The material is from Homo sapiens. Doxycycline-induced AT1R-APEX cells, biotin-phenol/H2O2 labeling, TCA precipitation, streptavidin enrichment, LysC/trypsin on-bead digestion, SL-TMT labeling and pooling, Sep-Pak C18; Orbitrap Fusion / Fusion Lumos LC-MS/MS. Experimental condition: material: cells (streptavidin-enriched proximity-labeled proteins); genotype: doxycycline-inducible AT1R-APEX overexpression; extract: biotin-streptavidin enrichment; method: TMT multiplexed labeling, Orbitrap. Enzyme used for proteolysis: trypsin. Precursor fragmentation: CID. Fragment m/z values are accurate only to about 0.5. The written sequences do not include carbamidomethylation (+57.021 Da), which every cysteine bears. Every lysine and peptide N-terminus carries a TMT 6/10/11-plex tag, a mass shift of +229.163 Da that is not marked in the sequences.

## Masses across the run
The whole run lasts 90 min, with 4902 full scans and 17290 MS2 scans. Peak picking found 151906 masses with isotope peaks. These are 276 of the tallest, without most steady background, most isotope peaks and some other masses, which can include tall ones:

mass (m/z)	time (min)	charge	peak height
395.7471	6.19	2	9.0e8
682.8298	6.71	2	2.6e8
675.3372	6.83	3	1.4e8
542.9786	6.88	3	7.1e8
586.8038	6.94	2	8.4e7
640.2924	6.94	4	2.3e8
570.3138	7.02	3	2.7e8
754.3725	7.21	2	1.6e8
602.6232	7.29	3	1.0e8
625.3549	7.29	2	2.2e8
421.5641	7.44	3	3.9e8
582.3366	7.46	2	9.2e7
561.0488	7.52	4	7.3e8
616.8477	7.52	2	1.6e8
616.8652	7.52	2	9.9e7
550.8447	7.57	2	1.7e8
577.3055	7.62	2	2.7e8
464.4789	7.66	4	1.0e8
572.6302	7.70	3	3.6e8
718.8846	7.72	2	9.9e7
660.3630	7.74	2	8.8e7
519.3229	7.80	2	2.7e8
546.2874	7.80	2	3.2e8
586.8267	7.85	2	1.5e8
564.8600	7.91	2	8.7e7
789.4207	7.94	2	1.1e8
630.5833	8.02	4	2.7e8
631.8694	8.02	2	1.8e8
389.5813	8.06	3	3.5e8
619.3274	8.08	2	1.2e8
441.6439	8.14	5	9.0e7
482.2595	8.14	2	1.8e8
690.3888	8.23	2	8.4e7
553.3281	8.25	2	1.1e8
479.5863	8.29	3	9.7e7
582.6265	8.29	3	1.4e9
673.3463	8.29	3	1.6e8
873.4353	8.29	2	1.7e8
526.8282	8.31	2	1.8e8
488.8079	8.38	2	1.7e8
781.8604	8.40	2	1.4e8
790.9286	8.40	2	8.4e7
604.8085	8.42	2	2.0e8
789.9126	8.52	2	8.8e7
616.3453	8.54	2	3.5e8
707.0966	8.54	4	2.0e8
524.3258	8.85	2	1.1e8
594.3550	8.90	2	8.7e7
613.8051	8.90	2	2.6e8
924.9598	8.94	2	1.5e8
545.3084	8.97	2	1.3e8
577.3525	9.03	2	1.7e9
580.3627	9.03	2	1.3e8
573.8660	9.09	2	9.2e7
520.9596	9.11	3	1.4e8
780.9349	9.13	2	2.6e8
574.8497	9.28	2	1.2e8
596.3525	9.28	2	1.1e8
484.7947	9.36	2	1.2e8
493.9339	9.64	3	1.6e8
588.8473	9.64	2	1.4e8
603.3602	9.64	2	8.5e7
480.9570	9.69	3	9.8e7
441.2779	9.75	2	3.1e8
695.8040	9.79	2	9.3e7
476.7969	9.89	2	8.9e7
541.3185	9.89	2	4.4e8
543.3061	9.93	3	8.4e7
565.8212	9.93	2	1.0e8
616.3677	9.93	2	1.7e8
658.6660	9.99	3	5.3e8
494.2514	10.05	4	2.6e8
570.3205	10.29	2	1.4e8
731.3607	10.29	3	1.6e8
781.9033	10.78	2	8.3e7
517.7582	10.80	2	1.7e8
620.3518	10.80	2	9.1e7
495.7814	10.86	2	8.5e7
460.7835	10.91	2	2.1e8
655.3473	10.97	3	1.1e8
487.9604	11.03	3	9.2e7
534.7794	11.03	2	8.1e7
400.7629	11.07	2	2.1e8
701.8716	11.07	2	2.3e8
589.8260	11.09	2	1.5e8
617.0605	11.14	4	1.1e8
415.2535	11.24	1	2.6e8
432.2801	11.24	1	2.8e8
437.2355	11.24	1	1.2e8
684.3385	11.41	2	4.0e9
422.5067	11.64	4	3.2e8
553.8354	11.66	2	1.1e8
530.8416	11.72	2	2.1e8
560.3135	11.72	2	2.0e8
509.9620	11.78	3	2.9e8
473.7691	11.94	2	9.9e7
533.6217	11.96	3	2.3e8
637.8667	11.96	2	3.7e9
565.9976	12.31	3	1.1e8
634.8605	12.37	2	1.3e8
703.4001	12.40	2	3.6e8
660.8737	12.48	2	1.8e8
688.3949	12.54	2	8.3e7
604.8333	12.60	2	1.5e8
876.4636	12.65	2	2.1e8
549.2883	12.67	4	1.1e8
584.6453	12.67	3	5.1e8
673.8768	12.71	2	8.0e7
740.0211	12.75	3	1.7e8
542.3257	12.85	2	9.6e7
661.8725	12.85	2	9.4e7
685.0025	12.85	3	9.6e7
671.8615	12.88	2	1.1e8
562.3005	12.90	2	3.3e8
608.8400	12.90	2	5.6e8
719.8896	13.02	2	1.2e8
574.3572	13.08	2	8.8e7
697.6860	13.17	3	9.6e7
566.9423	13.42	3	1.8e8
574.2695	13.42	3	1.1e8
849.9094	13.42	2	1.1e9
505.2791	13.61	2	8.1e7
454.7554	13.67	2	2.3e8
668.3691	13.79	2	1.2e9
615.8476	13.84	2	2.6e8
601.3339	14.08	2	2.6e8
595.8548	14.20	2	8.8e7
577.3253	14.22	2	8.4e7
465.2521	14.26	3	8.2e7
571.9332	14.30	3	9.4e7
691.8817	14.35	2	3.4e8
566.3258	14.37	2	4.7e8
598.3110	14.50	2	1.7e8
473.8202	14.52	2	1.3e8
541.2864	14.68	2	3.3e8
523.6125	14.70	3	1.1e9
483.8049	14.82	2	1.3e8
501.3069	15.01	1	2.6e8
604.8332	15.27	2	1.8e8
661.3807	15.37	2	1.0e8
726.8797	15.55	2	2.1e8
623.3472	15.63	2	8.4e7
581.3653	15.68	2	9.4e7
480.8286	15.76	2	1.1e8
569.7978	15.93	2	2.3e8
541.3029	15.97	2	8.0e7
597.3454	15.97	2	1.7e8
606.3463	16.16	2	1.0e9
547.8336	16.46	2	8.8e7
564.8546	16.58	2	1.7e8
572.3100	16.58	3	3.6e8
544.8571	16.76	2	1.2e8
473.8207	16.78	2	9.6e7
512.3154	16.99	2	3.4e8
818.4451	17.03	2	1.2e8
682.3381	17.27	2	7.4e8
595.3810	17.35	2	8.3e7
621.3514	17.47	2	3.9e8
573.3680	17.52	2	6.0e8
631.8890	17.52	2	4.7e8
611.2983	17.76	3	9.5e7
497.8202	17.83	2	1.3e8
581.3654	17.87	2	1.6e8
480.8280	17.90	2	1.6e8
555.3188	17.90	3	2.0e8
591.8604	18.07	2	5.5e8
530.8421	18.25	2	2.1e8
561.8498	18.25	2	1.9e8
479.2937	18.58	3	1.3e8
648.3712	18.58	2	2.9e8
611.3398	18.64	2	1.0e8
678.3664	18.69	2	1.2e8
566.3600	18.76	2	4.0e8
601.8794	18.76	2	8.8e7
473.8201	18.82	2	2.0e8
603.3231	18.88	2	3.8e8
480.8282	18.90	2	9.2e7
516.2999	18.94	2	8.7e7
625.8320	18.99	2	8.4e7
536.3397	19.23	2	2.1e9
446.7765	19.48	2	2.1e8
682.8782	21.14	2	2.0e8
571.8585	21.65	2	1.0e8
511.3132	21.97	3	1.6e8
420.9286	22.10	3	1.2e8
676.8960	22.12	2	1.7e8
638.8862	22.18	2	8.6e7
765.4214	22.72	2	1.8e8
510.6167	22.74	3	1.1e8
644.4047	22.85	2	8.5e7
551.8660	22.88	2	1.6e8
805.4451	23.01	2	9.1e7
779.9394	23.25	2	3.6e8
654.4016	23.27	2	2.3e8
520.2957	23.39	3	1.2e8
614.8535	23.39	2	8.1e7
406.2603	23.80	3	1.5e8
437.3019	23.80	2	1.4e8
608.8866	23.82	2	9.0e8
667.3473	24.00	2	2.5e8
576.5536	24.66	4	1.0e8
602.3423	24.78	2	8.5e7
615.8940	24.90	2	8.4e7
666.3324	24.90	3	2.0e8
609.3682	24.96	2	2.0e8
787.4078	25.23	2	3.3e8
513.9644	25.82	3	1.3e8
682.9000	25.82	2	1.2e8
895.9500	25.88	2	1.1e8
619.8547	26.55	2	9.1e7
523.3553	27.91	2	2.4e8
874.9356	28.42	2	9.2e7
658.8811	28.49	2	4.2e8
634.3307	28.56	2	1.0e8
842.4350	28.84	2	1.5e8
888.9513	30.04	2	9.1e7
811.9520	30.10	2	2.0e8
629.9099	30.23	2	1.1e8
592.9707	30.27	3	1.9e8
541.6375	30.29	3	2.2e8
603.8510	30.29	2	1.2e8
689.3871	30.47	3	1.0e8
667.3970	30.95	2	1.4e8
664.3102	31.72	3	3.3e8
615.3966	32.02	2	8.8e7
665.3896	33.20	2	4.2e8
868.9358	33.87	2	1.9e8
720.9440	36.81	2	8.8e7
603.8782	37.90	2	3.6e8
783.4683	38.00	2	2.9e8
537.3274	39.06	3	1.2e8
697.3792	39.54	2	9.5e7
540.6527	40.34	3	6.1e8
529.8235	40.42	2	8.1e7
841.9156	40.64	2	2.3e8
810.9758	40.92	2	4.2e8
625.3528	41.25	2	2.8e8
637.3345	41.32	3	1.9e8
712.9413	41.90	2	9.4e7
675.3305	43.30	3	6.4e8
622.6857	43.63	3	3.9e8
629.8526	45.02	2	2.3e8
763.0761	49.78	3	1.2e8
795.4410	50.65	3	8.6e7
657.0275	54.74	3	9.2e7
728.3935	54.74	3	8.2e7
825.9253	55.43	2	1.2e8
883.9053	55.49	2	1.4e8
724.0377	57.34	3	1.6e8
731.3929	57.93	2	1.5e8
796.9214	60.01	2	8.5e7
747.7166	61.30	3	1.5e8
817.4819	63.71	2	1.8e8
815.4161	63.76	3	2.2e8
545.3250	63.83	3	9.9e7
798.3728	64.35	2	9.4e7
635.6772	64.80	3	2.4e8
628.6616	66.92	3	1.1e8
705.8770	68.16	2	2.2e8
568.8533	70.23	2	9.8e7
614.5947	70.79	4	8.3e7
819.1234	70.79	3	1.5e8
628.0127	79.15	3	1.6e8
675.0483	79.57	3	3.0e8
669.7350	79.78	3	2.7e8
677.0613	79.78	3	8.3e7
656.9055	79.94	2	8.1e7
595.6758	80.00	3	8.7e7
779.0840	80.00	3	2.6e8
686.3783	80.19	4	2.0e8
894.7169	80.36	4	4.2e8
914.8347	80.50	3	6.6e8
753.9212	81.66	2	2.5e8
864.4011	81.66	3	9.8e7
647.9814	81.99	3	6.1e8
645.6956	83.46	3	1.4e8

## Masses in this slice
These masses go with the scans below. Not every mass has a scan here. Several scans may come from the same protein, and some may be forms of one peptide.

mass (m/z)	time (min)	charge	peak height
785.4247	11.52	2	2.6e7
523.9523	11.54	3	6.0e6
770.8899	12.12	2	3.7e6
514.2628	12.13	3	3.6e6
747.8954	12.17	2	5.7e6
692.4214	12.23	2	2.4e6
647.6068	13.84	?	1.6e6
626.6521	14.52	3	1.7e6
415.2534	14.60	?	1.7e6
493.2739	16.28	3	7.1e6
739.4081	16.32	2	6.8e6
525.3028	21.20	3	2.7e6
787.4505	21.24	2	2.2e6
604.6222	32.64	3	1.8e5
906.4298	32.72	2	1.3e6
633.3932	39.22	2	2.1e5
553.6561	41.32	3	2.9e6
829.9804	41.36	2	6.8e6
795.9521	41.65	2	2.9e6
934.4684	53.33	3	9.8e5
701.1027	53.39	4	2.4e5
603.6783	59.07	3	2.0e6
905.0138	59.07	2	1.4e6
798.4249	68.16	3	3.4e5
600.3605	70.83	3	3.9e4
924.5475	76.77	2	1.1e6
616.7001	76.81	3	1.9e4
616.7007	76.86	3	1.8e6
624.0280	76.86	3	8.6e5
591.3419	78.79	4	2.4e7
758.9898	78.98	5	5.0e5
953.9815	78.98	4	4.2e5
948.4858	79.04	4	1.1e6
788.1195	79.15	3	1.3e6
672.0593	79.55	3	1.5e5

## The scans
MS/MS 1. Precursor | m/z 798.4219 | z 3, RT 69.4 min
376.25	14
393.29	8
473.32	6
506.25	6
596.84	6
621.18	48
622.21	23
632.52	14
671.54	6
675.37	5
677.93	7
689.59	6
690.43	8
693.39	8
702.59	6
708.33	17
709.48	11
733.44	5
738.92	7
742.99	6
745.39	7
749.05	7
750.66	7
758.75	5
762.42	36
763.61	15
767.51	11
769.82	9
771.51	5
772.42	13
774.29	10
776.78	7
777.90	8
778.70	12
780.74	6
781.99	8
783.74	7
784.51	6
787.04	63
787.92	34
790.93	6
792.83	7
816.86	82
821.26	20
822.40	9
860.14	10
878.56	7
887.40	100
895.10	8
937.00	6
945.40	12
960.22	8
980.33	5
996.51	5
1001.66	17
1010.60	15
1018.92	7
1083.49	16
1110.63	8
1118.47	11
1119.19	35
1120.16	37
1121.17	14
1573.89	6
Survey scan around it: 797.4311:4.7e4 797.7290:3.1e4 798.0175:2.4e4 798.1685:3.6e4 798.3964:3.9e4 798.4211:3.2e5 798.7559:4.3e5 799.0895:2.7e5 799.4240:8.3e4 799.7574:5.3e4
Matched peaks: y1 +K 376.25; y4 +SLV 675.37; y5 +S 762.42; y12(2+) 787.04; y14(2+) +SI 887.40; b1 +Y 393.29; b2 +L 506.25; b3 +D 621.18; b4 +S 708.33; b5 +I 821.26; b12(2+) 816.86; b13(2+) +S 860.14; y5-NH3 745.39; y12-H2O(2+) 777.90; b3+i 622.21; y5+i 763.61; b5+i 822.40
First choice: YLDSIPPGQYMDSSLVK, carrying a sodium ion in place of a proton (+21.982 Da) at an undetermined site
Certainty: probable, 90%
Runners-up: nothing close
From: Cyclin-dependent kinase 1 (CDK1, P06493)

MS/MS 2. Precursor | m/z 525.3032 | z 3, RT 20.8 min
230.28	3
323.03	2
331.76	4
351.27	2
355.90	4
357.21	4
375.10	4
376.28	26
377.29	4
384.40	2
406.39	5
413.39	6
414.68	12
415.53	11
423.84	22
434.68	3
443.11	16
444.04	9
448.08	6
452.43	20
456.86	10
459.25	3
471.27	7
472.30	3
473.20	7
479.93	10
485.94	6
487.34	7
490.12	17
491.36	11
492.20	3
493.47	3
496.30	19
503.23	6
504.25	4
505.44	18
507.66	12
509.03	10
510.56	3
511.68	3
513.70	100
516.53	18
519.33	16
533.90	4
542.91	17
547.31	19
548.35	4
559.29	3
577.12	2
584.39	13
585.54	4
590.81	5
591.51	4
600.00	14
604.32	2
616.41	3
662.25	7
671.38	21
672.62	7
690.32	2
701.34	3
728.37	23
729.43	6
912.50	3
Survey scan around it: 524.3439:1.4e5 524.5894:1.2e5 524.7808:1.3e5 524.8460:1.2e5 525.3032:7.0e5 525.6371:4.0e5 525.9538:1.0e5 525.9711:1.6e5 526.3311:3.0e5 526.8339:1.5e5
Matched peaks: y1 +K 376.28; y3 +GN 547.31; y4 +D 662.25; y6(2+) +PS 423.84; y7(2+) +G 452.43; y10(2+) +QLS 616.41; b2 +LQ 471.27; b3 +L 584.39; b4 +S 671.38; b5 +G 728.37; b7 +PS 912.50; b7(2+) 456.86; b9(2+) +DG 542.91; b10(2+) +N 600.00; y6-H2O(2+) 414.68; b8-H2O(2+) 505.44; parent-H2O(3+) 519.33; y1+i 377.29; y3+i 548.35; b3+i 585.54; b5+i 729.43
First choice: LQLSGPSDGNK
Certainty: confident, 99%
Runners-up: nothing close
From: Protein FAM171A2 (FAM171A2, A8MVW0)

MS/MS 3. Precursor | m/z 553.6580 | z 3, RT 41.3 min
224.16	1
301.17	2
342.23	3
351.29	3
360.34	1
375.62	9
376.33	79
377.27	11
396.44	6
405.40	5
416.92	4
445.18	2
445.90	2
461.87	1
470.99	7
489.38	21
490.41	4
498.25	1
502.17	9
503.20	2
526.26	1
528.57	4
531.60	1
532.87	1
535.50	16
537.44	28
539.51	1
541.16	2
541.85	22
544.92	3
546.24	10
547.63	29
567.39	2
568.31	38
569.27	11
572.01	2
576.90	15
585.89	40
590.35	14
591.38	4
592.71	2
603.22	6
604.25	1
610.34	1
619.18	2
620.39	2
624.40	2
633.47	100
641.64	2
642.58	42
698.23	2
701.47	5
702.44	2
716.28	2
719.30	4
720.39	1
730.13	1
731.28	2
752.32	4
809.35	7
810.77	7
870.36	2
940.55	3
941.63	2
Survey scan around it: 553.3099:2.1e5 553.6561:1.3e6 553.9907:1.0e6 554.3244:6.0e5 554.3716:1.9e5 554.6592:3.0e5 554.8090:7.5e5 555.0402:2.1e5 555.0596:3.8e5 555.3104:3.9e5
Matched peaks: y1 +K 376.33; y2 +L 489.38; y3 +T 590.35; y4 +E 719.30; y8(2+) 546.24; b1 +A 301.17; b4 +PGI 568.31; b6 +PS 752.32; b7 +G 809.35; b7(2+) 405.40; b8 +M 940.55; b8(2+) 470.99; b9(2+) +E 535.50; b10(2+) +T 585.89; b11(2+) +L 642.58; y4-H2O 701.47; y8-H2O(2+) 537.44; b10-H2O(2+) 576.90; b11-H2O(2+) 633.47; parent-H2O(3+) 547.63; y1+i 377.27; y2+i 490.41; b4+i 569.27; y3+i 591.38; y4-H2O+i 702.44; y4+i 720.39; b8+i 941.63
First choice: APGIPSGMETLK
Certainty: confident, 99%
Runners-up: nothing close
From: Sulfotransferase 1A1 (SULT1A1, P50225)

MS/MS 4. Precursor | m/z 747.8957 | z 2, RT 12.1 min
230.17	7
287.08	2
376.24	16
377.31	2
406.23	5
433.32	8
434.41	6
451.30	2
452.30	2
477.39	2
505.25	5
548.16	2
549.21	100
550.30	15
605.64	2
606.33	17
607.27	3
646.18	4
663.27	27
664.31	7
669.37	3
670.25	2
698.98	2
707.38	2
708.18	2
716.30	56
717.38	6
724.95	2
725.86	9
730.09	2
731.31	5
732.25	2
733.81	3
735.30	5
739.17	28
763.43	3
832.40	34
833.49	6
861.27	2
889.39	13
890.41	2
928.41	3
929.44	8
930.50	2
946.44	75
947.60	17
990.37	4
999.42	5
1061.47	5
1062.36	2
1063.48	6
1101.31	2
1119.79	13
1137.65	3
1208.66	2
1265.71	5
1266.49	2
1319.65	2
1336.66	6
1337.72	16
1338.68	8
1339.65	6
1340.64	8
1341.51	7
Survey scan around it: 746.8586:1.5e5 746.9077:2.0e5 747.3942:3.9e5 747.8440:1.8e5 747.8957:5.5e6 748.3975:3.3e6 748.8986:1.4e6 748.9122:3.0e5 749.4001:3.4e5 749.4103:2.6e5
Matched peaks: y1 +K 376.24; y2 +E 505.25; y3 +T 606.33; y4 +E 735.30; y5 +P 832.40; y6 +N 946.44; y7 +D 1061.47; y8 +F 1208.66; b1 +G 287.08; b3 +FD 549.21; b4 +N 663.27; b6 +PE 889.39; b7 +T 990.37; y6-H2O 928.41; y6-NH3 929.44; b4-NH3 646.18; a2 406.23; parent-H2O(2+) 739.17; y1+i 377.31; b3+i 550.30; y3+i 607.27; b4+i 664.31; y5+i 833.49; b6+i 890.41; y6-NH3+i 930.50; y6+i 947.60; y7+i 1062.36
First choice: GFDNPETEK
Certainty: confident, 99%
Runners-up: nothing close
From: Uncharacterized protein KIAA1671 (KIAA1671, Q9BY89)

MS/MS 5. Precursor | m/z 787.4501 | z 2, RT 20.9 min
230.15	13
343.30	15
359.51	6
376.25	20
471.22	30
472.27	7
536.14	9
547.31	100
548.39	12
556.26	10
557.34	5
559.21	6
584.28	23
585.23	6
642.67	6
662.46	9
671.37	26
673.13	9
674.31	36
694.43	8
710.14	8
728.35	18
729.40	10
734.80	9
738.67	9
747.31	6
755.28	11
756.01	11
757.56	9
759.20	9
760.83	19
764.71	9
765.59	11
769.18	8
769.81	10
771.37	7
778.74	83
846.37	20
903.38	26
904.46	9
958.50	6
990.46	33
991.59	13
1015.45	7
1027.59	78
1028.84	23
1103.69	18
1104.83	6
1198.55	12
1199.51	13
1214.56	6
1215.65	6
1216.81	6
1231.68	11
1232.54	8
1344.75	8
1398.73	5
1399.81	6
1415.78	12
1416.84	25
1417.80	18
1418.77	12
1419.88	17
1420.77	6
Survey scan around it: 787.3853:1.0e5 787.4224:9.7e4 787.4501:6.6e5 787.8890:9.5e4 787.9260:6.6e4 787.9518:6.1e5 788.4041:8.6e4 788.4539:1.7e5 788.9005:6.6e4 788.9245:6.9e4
Same neutral mass as scan 2, in a different charge state and at about the same time. Recurring here: scan 2's b2, b3, b4, b5, y1, y3 and y4.
Matched peaks: y1 +K 376.25; y3 +GN 547.31; y4 +D 662.46; y6 +PS 846.37; y7 +G 903.38; y8 +S 990.46; y10 +QL 1231.68; b1 +L 343.30; b2 +Q 471.22; b3 +L 584.28; b4 +S 671.37; b5 +G 728.35; b8 +PSD 1027.59; b10 +GN 1198.55; y10-NH3 1214.56; a3 556.26; parent-H2O(2+) 778.74; y3+i 548.39; b3+i 585.23; b5+i 729.40; y7+i 904.46; y8+i 991.59; y10-NH3+i 1215.65; y10+i 1232.54
First choice: LQLSGPSDGNK
Certainty: confident, 99%
Runners-up: nothing close
From: Protein FAM171A2 (FAM171A2, A8MVW0)

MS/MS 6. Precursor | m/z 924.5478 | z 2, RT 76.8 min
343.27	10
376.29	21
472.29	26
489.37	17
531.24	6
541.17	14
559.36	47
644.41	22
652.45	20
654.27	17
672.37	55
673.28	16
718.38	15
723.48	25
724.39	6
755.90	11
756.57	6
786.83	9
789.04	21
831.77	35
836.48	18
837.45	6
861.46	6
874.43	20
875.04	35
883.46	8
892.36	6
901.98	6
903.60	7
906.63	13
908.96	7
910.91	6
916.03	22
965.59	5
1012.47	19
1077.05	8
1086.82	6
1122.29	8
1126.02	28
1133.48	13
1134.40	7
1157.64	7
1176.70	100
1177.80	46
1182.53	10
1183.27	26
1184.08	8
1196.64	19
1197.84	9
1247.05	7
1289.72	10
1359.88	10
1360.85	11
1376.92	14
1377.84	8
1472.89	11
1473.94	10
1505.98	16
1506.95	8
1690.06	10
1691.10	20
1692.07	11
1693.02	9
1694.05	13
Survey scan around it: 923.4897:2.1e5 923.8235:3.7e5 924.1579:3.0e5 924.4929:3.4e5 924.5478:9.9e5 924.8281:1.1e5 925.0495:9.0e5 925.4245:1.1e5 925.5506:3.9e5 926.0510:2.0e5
Matched peaks: y1 +K 376.29; y2 +L 489.37; y3 +Y 652.45; y4 +A 723.48; y5 +I 836.48; y6 +E 965.59; y8 +PN 1176.70; y9 +L 1289.72; y10 +S 1376.92; y11 +E 1505.98; b1 +L 343.27; b2 +E 472.29; b3 +S 559.36; b4 +L 672.37; b6 +PN 883.46; b7 +E 1012.47; b9 +IA 1196.64; b11 +YL 1472.89; b4-H2O 654.27; a4 644.41; b4+i 673.28; y4+i 724.39; y5+i 837.45; y8+i 1177.80; y10+i 1377.84; b11+i 1473.94; y11+i 1506.95
First choice: LESLPNEIAYLK
Certainty: confident, 99%
Runners-up: nothing close
From: Leucine-rich repeat protein SHOC-2 (SHOC2, Q9UQ13)

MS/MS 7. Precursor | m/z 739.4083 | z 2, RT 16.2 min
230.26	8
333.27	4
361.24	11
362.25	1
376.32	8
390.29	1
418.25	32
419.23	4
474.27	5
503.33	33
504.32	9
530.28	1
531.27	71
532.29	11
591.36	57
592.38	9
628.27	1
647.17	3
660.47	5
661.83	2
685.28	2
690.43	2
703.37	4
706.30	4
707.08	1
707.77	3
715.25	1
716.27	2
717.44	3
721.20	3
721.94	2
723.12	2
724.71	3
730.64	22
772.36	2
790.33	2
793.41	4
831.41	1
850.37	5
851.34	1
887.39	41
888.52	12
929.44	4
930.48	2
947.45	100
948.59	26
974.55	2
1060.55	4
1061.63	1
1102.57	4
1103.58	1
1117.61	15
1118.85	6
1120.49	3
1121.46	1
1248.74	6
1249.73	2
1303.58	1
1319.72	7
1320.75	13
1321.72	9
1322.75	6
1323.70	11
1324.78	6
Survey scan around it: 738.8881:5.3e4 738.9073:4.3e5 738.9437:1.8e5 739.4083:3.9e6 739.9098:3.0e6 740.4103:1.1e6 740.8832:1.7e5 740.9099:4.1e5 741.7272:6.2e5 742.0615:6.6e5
Matched peaks: y1 +K 376.32; y2 +Q 504.32; y3 +S 591.36; y4 +D 706.30; y5 +S 793.41; y6 +G 850.37; y7 +P 947.45; y7(2+) 474.27; y8 +L 1060.55; y9 +G 1117.61; b1 +M 361.24; b2 +G 418.25; b3 +L 531.27; b5 +PG 685.28; b7 +SD 887.39; b9 +SQ 1102.57; y7-H2O 929.44; a1 333.27; a3 503.33; parent-H2O(2+) 730.64; b1+i 362.25; b2+i 419.23; b3+i 532.29; y3+i 592.38; y6+i 851.34; b7+i 888.52; y7+i 948.59; y8+i 1061.63; b9+i 1103.58
First choice: MGLPGSDSQK
Certainty: confident, 99%
Runners-up: nothing close
From: NHS-like protein 3 (NHSL3, Q9P206)

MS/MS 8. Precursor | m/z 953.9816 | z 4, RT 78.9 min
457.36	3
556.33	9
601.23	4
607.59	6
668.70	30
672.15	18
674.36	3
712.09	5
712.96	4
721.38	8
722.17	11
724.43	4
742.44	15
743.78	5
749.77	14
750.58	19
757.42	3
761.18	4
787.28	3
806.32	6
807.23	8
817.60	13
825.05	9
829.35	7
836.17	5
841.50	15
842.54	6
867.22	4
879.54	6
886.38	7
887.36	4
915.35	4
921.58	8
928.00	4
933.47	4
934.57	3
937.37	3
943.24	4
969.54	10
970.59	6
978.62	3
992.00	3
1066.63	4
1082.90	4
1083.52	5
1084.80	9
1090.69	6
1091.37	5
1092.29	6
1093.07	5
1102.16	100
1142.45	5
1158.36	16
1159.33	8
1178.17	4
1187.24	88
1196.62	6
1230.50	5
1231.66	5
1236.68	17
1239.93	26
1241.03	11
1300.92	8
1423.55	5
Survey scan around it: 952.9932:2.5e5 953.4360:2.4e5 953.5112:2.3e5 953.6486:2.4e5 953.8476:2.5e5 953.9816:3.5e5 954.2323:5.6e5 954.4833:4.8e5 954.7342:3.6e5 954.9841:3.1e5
Matched peaks: y6 674.36; y8 +PD 886.38; y17(2+) 879.54; y22(2+) 1158.36; b2 +QV 457.36; b3 +V 556.33; b5 +SV 742.44; b6 +V 841.50; b7 +Q 969.54; b21(2+) 1239.93; b5-H2O 724.43; b8-H2O 1066.63; b6+i 842.54; y8+i 887.36; b7+i 970.59
First choice: QVVSVVQDEEVGLPFEASPESPPPASPDGVTEIR with a sodium ion in place of a proton (+21.982 Da) (unlocalised)
Certainty: possible, 40%
Runners-up: nothing close
From: Protein Niban 2 (NIBAN2, Q96TA1), if the peptide is right

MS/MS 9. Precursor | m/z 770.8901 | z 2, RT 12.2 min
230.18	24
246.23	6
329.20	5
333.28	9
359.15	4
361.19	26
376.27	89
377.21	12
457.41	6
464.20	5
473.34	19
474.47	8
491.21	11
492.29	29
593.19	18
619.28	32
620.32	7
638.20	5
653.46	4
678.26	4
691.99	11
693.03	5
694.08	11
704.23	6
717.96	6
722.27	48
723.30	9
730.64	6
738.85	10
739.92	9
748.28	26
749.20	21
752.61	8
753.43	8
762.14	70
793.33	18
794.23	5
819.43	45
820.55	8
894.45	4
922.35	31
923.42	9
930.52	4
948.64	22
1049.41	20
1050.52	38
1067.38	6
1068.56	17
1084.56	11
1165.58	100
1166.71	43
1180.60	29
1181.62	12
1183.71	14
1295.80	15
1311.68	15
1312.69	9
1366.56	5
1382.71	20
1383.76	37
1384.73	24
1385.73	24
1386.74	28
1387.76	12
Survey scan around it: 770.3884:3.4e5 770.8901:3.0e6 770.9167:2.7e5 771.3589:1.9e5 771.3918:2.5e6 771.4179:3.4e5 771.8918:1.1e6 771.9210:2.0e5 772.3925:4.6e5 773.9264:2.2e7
Matched peaks: y1 +K 376.27; y2 +D 491.21; y3 +Q 619.28; y4 +E 748.28; y5 +A 819.43; y6 +E 948.64; y7 +T 1049.41; y8 +M 1180.60; b1 +M 361.19; b2 +M 492.29; b3 +T 593.19; b4 +E 722.27; b5 +A 793.33; b6 +E 922.35; b7 +Q 1050.52; b8 +D 1165.58; y1-NH3 359.15; y2-H2O 473.34; y6-H2O 930.52; b4-H2O 704.23; a1 333.28; a2 464.20; a6 894.45; parent-H2O(2+) 762.14; y1+i 377.21; y2-H2O+i 474.47; y3+i 620.32; b4+i 723.30; b5+i 794.23; y5+i 820.55; b6+i 923.42; b8+i 1166.71; y8+i 1181.62
First choice: MMTEAEQDK
Certainty: confident, 99%
Runners-up: nothing close
From: Protein Niban 2 (NIBAN2, Q96TA1)

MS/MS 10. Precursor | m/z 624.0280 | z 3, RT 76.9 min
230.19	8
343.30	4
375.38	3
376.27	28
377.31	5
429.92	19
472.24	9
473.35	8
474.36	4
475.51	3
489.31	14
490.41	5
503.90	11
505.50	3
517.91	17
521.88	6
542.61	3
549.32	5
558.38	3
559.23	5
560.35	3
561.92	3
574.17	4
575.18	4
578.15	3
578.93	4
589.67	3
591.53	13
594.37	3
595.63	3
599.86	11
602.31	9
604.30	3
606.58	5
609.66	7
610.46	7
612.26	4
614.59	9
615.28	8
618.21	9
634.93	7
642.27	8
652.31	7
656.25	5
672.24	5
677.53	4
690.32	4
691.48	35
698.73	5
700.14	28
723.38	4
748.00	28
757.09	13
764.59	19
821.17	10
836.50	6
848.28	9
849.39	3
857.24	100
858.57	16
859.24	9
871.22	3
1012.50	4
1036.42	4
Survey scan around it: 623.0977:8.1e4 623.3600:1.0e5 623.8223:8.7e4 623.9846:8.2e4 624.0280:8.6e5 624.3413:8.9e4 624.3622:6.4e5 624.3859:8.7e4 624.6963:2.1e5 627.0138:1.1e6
Matched peaks: -
First choice: not identified

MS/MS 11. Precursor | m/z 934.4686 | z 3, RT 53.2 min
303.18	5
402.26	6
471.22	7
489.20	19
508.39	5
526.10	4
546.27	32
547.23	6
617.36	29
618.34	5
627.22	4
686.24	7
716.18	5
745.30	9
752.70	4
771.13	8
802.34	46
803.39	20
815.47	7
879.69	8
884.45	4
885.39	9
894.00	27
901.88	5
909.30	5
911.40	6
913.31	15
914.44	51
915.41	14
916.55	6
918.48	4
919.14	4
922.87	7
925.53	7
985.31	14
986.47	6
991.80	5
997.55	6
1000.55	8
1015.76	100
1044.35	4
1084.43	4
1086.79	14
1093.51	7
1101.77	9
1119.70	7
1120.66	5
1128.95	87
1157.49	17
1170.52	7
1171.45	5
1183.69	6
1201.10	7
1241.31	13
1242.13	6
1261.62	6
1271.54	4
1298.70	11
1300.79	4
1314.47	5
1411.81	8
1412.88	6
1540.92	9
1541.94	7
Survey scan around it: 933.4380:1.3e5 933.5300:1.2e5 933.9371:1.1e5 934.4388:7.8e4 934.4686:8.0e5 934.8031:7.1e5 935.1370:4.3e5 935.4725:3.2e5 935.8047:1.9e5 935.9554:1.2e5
Matched peaks: y2 +QR 303.18; y3 +V 402.26; y4 +S 489.20; y5 +G 546.27; y6 +A 617.36; y7 +Q 745.30; y8 +G 802.34; y11 +GLE 1101.77; y12 +C 1261.62; y14(2+) +LE 752.70; y17(2+) +PAD 894.00; b4 686.24; b5 +E 815.47; b6 +V 914.44; b7 +T 1015.76; b9 +PA 1183.69; b10 +D 1298.70; b11 +L 1411.81; b12 +E 1540.92; b12(2+) 771.13; b14(2+) +CG 879.69; b16(2+) +LE 1000.55; b19(2+) +GQA 1128.95; b7-H2O 997.55; b19-H2O(2+) 1119.70; b22-H2O(2+) 1241.31; y17-NH3(2+) or y17-H2O(2+) 885.39; y19-H2O(2+) or y19-NH3(2+) 985.31; y5+i 547.23; y6+i 618.34; y8+i 803.39; b6+i 915.41; b11+i 1412.88; b12+i 1541.94
First choice: QLSQEVTPADLECGLEGQAGSVQR
Certainty: confident, 99%
Runners-up: nothing close
From: Uncharacterized protein KIAA1671 (KIAA1671, Q9BY89)

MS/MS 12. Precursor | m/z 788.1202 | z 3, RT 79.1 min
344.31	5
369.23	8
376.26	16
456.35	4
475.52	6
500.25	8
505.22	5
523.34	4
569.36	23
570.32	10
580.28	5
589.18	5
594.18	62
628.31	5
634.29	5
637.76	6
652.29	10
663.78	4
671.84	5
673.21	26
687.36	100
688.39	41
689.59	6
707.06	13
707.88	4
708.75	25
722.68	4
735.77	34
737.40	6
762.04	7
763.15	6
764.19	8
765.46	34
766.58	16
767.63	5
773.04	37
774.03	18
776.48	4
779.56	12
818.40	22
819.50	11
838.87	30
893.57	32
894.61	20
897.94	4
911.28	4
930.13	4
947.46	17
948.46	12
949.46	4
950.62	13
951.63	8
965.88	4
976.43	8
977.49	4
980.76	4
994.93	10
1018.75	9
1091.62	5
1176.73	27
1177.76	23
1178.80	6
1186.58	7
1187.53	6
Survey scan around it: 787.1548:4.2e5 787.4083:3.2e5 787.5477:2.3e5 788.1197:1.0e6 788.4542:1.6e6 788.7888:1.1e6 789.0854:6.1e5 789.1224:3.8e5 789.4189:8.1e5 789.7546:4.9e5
Matched peaks: y1 +K 376.26; y4 +PDV 687.36; y4(2+) 344.31; y5 +M 818.40; y6 +E 947.46; y9 +PAA 1186.58; y9(2+) 594.18; y11(2+) +PE 707.06; y12(2+) +G 735.77; b2 +II 456.35; b3 +L 569.36; b5 +PV 765.46; b6 +Q 893.57; b7 +G 950.62; b9 +PE 1176.73; b11(2+) +PA 673.21; b12(2+) +A 708.75; b13(2+) +E 773.04; b14(2+) +M 838.87; b10-H2O(2+) 628.31; b13-H2O(2+) 764.19; b3+i 570.32; y4+i 688.39; b5+i 766.58; y5+i 819.50; b6+i 894.61; y6+i 948.46; b7+i 951.63; b9+i 1177.76; y9+i 1187.53
First choice: IILPVQGPEPAAEMPDVK
Certainty: confident, 99%
Runners-up: nothing close
From: A-kinase anchor protein 13 (AKAP13, Q12802)

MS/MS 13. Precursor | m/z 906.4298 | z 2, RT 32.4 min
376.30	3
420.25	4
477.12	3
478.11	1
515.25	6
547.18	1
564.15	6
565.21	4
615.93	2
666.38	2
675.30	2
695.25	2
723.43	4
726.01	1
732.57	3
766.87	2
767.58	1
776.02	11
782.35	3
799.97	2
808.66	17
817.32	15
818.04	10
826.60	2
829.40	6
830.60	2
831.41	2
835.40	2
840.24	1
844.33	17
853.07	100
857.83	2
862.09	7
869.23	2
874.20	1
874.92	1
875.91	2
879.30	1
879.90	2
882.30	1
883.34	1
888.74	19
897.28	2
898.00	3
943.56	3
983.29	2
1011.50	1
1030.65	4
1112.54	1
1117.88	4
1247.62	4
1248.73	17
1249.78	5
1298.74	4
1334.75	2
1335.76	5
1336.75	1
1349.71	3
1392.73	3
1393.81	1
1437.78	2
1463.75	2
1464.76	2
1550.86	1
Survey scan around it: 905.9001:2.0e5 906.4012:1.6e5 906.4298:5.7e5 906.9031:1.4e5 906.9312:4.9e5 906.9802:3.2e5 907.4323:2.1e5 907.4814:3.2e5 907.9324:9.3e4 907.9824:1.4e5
Matched peaks: y6 564.15; y8 +SM 782.35; y10 +NS 983.29; b5 829.40; b6 +N 943.56; b7 +S 1030.65; b8 +S 1117.88; b9 +M 1248.73; b10 +T 1349.71; b5+i 830.60; b9+i 1249.78
First choice: LEEDINSSMTNSTAA
Certainty: probable, 90%
Runners-up: nothing close
From: Poly(rC)-binding protein 1 (PCBP1, Q15365)

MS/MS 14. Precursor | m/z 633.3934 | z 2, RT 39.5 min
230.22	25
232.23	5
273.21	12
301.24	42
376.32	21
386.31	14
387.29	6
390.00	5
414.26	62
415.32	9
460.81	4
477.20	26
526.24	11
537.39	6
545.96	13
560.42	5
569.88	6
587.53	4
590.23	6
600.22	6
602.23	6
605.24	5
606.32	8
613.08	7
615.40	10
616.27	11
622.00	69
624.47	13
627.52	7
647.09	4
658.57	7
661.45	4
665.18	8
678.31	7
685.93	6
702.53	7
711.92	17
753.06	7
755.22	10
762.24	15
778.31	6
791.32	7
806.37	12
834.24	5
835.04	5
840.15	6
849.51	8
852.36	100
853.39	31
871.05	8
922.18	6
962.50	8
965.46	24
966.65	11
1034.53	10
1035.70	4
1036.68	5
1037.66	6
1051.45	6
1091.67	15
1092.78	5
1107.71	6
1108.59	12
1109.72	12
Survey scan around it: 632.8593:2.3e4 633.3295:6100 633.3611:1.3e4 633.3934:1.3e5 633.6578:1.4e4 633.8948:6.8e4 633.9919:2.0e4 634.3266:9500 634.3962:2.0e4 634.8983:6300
Matched peaks: y7 755.22; y8 +P 852.36; y9 +L 965.46; b2 +AL 414.26; b5 +PPG 665.18; b6 +L 778.31; b7 +A 849.51; b8 +L 962.50; b9 +E 1091.67; b4-H2O 590.23; a1 273.21; a2 386.31; b1 or y5(2+) 301.24; parent-H2O(2+) 624.47; b2+i 415.32; y8+i 853.39; y9+i 966.65; b9+i 1092.78
First choice: ALPPGLALER
Certainty: confident, 98%
Runners-up: nothing close
From: Suppressor of cytokine signaling 7 (SOCS7, O14512)

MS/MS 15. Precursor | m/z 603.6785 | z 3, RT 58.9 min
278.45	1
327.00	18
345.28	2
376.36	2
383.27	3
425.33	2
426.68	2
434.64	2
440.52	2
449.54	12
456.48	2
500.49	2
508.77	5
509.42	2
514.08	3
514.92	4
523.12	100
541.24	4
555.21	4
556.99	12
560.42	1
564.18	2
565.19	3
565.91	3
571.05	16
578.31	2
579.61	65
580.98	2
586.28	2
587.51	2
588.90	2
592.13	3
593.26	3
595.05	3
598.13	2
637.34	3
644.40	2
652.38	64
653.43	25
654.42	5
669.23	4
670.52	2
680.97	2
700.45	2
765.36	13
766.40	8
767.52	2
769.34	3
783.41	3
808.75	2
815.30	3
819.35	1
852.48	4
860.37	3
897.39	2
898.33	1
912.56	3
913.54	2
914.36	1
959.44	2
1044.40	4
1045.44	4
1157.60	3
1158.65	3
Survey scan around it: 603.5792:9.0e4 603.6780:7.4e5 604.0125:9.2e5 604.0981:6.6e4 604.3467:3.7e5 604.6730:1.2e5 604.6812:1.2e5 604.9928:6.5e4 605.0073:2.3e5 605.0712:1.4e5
Matched peaks: y5 555.21; y6 +P 652.38; y7 +I 765.36; y7(2+) 383.27; y8 +F 912.56; y10(2+) +NN 571.05; b3 +DPV 541.24; b4 +Q 669.23; b5 +N 783.41; b6 +N 897.39; b6(2+) 449.54; b7 +F 1044.40; b7(2+) 523.12; b8 +I 1157.60; b8(2+) 579.61; y3-H2O or y6(2+) 327.00; y6+i 653.43; y7+i 766.40; b6+i 898.33; y8+i 913.54
First choice: DPVQNNFIPPIVAR
Certainty: confident, 99%
Runners-up: nothing close
From: Discoidin, CUB and LCCL domain-containing protein 1 (DCBLD1, Q8N8Z6)

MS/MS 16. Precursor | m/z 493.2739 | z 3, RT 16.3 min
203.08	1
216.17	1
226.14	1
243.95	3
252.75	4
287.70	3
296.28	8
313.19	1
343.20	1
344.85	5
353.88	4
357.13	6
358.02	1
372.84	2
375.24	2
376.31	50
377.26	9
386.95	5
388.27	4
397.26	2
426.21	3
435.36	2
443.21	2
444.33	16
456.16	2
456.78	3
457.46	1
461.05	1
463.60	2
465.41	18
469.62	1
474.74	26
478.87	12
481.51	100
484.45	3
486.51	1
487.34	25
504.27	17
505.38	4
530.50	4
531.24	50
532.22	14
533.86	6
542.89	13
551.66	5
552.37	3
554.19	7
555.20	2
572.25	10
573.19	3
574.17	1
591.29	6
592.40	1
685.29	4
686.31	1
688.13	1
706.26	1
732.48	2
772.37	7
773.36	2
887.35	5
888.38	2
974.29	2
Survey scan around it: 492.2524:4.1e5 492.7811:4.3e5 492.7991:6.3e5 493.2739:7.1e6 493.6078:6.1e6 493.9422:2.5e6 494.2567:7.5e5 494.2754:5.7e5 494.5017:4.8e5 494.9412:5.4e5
The same neutral mass as scan 7, in a different charge state and at about the same time. Shared peaks include that scan's b3, b5, b7, y1, y2, y3 and y7(2+).
Matched peaks: y1 +K 376.31; y2 +Q 504.27; y2(2+) 252.75; y3 +S 591.29; y3(2+) 296.28; y7(2+) 474.74; b3 +MGL 531.24; b5 +PG 685.29; b6 +S 772.37; b7 +D 887.35; b7(2+) 444.33; b9(2+) +SQ 551.66; y7-H2O(2+) 465.41; b8-H2O(2+) 478.87; b9-H2O(2+) 542.89; y1+i 377.26; y2+i 505.38; b3+i 532.22; y3+i 592.40; b5+i 686.31; b6+i 773.36; b7+i 888.38
First choice: MGLPGSDSQK
Certainty: confident, 99%
Runners-up: nothing close
From: NHS-like protein 3 (NHSL3, Q9P206)

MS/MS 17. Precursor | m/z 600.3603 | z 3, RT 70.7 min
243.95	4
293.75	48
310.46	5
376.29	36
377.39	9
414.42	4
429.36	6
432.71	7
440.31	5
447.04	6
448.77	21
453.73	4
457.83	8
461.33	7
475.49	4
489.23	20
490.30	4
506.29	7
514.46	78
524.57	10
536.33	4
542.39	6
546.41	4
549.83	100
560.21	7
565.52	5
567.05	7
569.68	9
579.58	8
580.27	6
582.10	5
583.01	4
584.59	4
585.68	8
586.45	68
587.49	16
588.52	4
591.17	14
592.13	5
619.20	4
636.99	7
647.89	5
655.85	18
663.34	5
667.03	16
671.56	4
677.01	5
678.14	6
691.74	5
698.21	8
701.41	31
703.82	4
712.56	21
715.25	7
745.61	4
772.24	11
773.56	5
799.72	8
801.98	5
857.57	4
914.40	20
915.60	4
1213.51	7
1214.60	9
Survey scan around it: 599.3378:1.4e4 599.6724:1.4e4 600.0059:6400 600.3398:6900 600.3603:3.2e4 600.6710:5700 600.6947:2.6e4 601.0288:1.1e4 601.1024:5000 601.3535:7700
Matched peaks: y1 +K 376.29; y2 +L 489.23; y3 +P 586.45; y3(2+) 293.75; y4 +D 701.41; y5 +A 772.24; y9 1214.60; b4 698.21; b6 +SE 914.40; b6(2+) 457.83; b7(2+) +L 514.46; b8(2+) +A 549.83; b9 +D 1213.51; b10(2+) +P 655.85; b11(2+) +L 712.56; b6-H2O(2+) 448.77; y1+i 377.39; y2+i 490.30; y3+i 587.49; b6+i 915.60
First choice: INQLSELADPLK
Certainty: confident, 99%
Runners-up: nothing close
From: Structural maintenance of chromosomes protein 6 (SMC6, Q96SB8)

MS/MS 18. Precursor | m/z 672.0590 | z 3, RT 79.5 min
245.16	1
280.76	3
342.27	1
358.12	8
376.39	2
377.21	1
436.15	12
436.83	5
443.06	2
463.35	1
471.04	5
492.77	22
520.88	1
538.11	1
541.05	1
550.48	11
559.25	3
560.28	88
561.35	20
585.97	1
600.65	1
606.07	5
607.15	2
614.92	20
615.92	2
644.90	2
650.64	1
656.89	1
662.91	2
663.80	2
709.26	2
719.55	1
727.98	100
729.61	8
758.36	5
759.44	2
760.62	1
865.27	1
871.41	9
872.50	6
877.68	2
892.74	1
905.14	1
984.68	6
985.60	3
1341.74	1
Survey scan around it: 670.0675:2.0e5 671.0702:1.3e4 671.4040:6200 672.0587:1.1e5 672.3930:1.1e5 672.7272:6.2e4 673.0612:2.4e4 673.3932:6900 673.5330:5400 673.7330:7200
Matched peaks: y1 +K 376.39; y3 +PS 560.28; y3(2+) 280.76; b5 758.36; b6 +I 871.41; b6(2+) 436.15; b7 +I 984.68; b7(2+) 492.77; b8(2+) +D 550.48; b9(2+) +E 614.92; b10 +I 1341.74; b11(2+) +L 727.98; y1-H2O 358.12; b9-H2O(2+) 606.07; y3+i 561.35; b5+i 759.44; b6+i 872.50; b7+i 985.60
First choice: CATPVIIDEILPSK
Certainty: confident, 99%
Runners-up: nothing close
From: Targeting protein for Xklp2 (TPX2, Q9ULW0)

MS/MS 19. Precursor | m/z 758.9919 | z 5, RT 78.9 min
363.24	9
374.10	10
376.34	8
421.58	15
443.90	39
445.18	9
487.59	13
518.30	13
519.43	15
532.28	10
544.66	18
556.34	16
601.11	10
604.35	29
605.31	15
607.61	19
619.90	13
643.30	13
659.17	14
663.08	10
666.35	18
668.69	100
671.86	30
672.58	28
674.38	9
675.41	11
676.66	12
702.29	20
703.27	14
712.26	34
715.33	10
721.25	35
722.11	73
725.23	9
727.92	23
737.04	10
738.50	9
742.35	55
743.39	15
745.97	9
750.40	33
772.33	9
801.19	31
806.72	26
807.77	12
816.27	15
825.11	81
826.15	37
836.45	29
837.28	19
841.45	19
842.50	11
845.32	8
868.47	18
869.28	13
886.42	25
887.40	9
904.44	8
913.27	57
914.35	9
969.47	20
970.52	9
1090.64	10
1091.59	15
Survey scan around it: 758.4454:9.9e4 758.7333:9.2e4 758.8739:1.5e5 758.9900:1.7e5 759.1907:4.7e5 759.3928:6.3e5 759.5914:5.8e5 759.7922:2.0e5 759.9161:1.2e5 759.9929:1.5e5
Matched peaks: y4 518.30; y6 +GV 674.38; y8 +PD 886.42; y8(2+) 443.90; y12(2+) 619.90; y16(2+) 825.11; y21(2+) 1090.64; b3 +QVV 556.34; b4 +S 643.30; b5 +V 742.35; b6 +V 841.45; b7 +Q 969.47; y7-NH3 772.33; b5+i 743.39; b6+i 842.50; y8+i 887.40; b7+i 970.52
First choice: QVVSVVQDEEVGLPFEASPESPPPASPDGVTEIR
Certainty: probable, 90%
Runners-up: nothing close
From: Protein Niban 2 (NIBAN2, Q96TA1)

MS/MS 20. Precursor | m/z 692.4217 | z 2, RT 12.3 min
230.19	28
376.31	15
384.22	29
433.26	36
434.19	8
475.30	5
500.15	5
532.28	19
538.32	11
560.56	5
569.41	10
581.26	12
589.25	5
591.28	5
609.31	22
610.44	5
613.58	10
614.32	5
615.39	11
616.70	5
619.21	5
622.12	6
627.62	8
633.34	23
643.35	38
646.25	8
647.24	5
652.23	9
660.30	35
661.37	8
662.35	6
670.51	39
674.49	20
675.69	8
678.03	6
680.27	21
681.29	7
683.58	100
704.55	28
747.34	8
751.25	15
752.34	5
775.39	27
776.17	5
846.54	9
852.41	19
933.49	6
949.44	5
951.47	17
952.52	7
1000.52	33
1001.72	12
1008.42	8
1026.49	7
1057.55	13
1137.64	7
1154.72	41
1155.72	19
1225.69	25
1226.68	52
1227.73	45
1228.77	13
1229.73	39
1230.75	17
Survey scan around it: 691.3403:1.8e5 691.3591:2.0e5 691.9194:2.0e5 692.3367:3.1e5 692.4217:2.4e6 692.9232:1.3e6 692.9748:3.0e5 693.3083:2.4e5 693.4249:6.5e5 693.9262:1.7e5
Matched peaks: y1 +K 376.31; y2 +G 433.26; y3 +V 532.28; y4 +T 633.34; y5 +A 704.55; y6 +A 775.39; y7 +A 846.54; y9 +PG 1000.52; y10 +G 1057.55; b2 +PG 384.22; b4 +PG 538.32; b5 +A 609.31; b6 +A 680.27; b7 +A 751.25; b8 +T 852.41; b9 +V 951.47; b10 +G 1008.42; y4-H2O 615.39; b5-H2O 591.28; b9-H2O 933.49; a5 581.26; parent-H2O(2+) 683.58; y2+i 434.19; b5+i 610.44; b6+i 681.29; b7+i 752.34; b9+i 952.52; y9+i 1001.72
First choice: PGPGAAATVGK
Certainty: confident, 99%
Runners-up: nothing close
From: Uncharacterized protein KIAA1671 (KIAA1671, Q9BY89)

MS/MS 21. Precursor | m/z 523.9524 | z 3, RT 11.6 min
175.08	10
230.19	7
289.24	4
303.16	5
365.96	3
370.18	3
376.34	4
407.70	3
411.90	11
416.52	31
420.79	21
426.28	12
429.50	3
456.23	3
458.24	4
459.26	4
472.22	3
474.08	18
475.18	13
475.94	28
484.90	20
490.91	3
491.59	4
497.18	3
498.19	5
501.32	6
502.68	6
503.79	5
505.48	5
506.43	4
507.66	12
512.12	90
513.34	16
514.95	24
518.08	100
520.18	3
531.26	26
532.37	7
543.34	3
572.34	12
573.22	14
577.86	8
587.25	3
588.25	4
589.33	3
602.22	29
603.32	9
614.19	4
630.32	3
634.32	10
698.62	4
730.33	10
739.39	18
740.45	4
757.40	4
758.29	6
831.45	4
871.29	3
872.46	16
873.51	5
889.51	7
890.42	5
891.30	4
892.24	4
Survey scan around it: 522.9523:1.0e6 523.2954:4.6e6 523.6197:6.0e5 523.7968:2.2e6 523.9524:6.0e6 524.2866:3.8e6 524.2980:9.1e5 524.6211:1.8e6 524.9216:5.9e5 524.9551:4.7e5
Matched peaks: y1 +R 175.08; y2 +Q 303.16; y4 +DL 531.26; y5 +A 602.22; y6 +Q 730.33; y7 +T 831.45; y7(2+) 416.52; y10(2+) +SPE 573.22; b2 +PV 426.28; b5 +SPE 739.39; b6(2+) +T 420.79; b7(2+) +Q 484.90; b9(2+) +AD 577.86; b10(2+) +L 634.32; b6-H2O(2+) 411.90; b7-H2O(2+) 475.94; parent-H2O(3+) 518.08; y4+i 532.37; y5+i 603.32; b5+i 740.45
First choice: PVSPETQADLQR
Certainty: confident, 99%
Runners-up: nothing close
From: NHS-like protein 3 (NHSL3, Q9P206)

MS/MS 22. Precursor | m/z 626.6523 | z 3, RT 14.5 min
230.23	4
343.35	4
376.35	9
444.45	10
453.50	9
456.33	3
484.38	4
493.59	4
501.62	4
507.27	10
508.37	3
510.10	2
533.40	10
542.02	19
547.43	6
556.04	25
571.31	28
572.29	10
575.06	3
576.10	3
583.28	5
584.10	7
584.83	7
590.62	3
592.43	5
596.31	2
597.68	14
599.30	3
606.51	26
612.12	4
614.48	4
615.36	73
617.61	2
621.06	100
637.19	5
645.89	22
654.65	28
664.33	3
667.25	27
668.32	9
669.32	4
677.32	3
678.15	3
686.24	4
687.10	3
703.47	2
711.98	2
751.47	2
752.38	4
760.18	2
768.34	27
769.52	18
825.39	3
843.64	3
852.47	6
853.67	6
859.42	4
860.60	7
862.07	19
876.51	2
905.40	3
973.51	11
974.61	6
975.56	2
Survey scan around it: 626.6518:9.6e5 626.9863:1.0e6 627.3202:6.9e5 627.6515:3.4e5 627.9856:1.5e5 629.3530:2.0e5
Matched peaks: y1 +K 376.35; y2 +M 507.27; y3 +C 667.25; y4 +T 768.34; y5 +H 905.40; y5(2+) 453.50; y8(2+) +CQN 654.65; b1 +I 343.35; b2 +L 456.33; b3 +D 571.31; b5 +CQ 859.42; b6 +N 973.51; b7(2+) +H 556.04; b8(2+) +T 606.51; b9(2+) +C 686.24; y2+i 508.37; b3+i 572.29; y3+i 668.32; b6+i 974.61
First choice: ILDCQNHTCMK
Certainty: confident, 99%
Runners-up: nothing close
From: NF-X1-type zinc finger protein NFXL1 (NFXL1, Q6ZNB6)

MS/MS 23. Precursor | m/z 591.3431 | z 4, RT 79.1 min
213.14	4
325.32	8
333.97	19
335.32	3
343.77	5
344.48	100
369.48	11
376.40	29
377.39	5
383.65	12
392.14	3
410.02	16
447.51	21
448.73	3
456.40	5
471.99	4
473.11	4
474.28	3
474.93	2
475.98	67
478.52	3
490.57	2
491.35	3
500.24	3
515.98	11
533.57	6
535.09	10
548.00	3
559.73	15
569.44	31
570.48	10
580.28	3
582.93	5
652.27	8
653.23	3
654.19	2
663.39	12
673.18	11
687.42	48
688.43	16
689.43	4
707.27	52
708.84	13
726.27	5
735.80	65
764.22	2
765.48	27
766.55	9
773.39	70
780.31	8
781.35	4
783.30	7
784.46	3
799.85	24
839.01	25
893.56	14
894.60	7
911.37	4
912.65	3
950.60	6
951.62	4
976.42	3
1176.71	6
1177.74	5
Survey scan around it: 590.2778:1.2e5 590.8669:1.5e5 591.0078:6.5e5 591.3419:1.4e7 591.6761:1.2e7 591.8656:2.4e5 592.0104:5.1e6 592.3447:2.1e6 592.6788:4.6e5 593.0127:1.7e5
The same neutral mass as scan 12, in a different charge state and at about the same time. Shared peaks include scan 12's b11(2+), b12(2+), b13(2+), y1, y4, y4(2+), y11(2+) and y12(2+).
Matched peaks: y1 +K 376.40; y4 +PDV 687.42; y4(2+) 344.48; y5(2+) +M 410.02; y11(2+) 707.27; y12(2+) +G 735.80; y13(2+) +Q 799.85; b2 +II 456.40; b3 +L 569.44; b4(2+) +P 333.97; b5 +V 765.48; b6 +Q 893.56; b6(2+) 447.51; b7 +G 950.60; b7(2+) 475.98; b9 +PE 1176.71; b11(2+) +PA 673.18; b12(2+) +A 708.84; b13(2+) +E 773.39; y1+i 377.39; b3+i 570.48; y4+i 688.43; b5+i 766.55; b6+i 894.60; b7+i 951.62
First choice: IILPVQGPEPAAEMPDVK
Certainty: confident, 99%
Runners-up: nothing close
From: A-kinase anchor protein 13 (AKAP13, Q12802)

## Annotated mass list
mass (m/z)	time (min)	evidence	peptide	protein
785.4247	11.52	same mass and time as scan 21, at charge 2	PVSPETQADLQR	NHSL3
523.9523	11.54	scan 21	PVSPETQADLQR	NHSL3
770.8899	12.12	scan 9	MMTEAEQDK	NIBAN2
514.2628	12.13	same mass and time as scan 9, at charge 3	MMTEAEQDK	NIBAN2
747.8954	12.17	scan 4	GFDNPETEK	KIAA1671
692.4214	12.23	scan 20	PGPGAAATVGK	KIAA1671
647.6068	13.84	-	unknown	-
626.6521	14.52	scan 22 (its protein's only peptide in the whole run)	ILDCQNHTCMK	NFXL1 (rests on one peptide)
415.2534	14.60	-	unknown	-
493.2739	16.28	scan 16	MGLPGSDSQK	NHSL3
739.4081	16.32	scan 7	MGLPGSDSQK	NHSL3
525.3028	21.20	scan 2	LQLSGPSDGNK	FAM171A2
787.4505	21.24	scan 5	LQLSGPSDGNK	FAM171A2
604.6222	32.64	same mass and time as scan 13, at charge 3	LEEDINSSMTNSTAA	PCBP1
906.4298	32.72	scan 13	LEEDINSSMTNSTAA	PCBP1
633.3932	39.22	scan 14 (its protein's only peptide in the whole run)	ALPPGLALER	SOCS7 (rests on one peptide)
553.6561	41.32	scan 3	APGIPSGMETLK	SULT1A1
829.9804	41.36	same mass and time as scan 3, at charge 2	APGIPSGMETLK	SULT1A1
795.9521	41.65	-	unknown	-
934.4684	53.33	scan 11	QLSQEVTPADLECGLEGQAGSVQR	KIAA1671
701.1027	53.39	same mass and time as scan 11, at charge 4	QLSQEVTPADLECGLEGQAGSVQR	KIAA1671
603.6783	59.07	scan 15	DPVQNNFIPPIVAR	DCBLD1
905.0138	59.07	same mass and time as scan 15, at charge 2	DPVQNNFIPPIVAR	DCBLD1
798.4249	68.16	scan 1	YLDSIPPGQYMDSSLVK with a sodium ion in place of a proton (+21.982 Da); the site is not settled	CDK1
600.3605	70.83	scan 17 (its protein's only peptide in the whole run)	INQLSELADPLK	SMC6 (rests on one peptide)
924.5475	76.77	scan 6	LESLPNEIAYLK	SHOC2
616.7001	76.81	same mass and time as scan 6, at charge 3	LESLPNEIAYLK	SHOC2
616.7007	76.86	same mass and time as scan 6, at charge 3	LESLPNEIAYLK	SHOC2
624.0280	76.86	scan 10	unknown	-
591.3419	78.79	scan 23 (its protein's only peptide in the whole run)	IILPVQGPEPAAEMPDVK	AKAP13 (rests on one peptide)
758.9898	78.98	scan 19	QVVSVVQDEEVGLPFEASPESPPPASPDGVTEIR	NIBAN2
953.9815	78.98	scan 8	QVVSVVQDEEVGLPFEASPESPPPASPDGVTEIR and a sodium ion in place of a proton (+21.982 Da), position not fixed by the fragments (only a guess)	NIBAN2, if the peptide is right
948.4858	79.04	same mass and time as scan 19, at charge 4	QVVSVVQDEEVGLPFEASPESPPPASPDGVTEIR	NIBAN2
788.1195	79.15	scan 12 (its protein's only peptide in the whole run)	IILPVQGPEPAAEMPDVK	AKAP13 (rests on one peptide)
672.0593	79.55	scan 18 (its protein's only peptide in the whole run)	CATPVIIDEILPSK	TPX2 (rests on one peptide)

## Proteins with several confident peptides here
- Scans 4, 11 and 20: 3 peptides of Uncharacterized protein KIAA1671 (KIAA1671, Q9BY89). These scans cover residues 256-266, 675-683 and 772-795 of its 1806 residues.
- Scans 7, 16 and 21: 2 peptides of NHS-like protein 3 (NHSL3, Q9P206). These scans cover residues 927-938 and 1023-1032 of its 1035 residues.
- Scans 9 and 19: 2 peptides of Protein Niban 2 (NIBAN2, Q96TA1). These scans cover residues 174-182 and 621-654 of its 746 residues. Scan 8 may belong here too.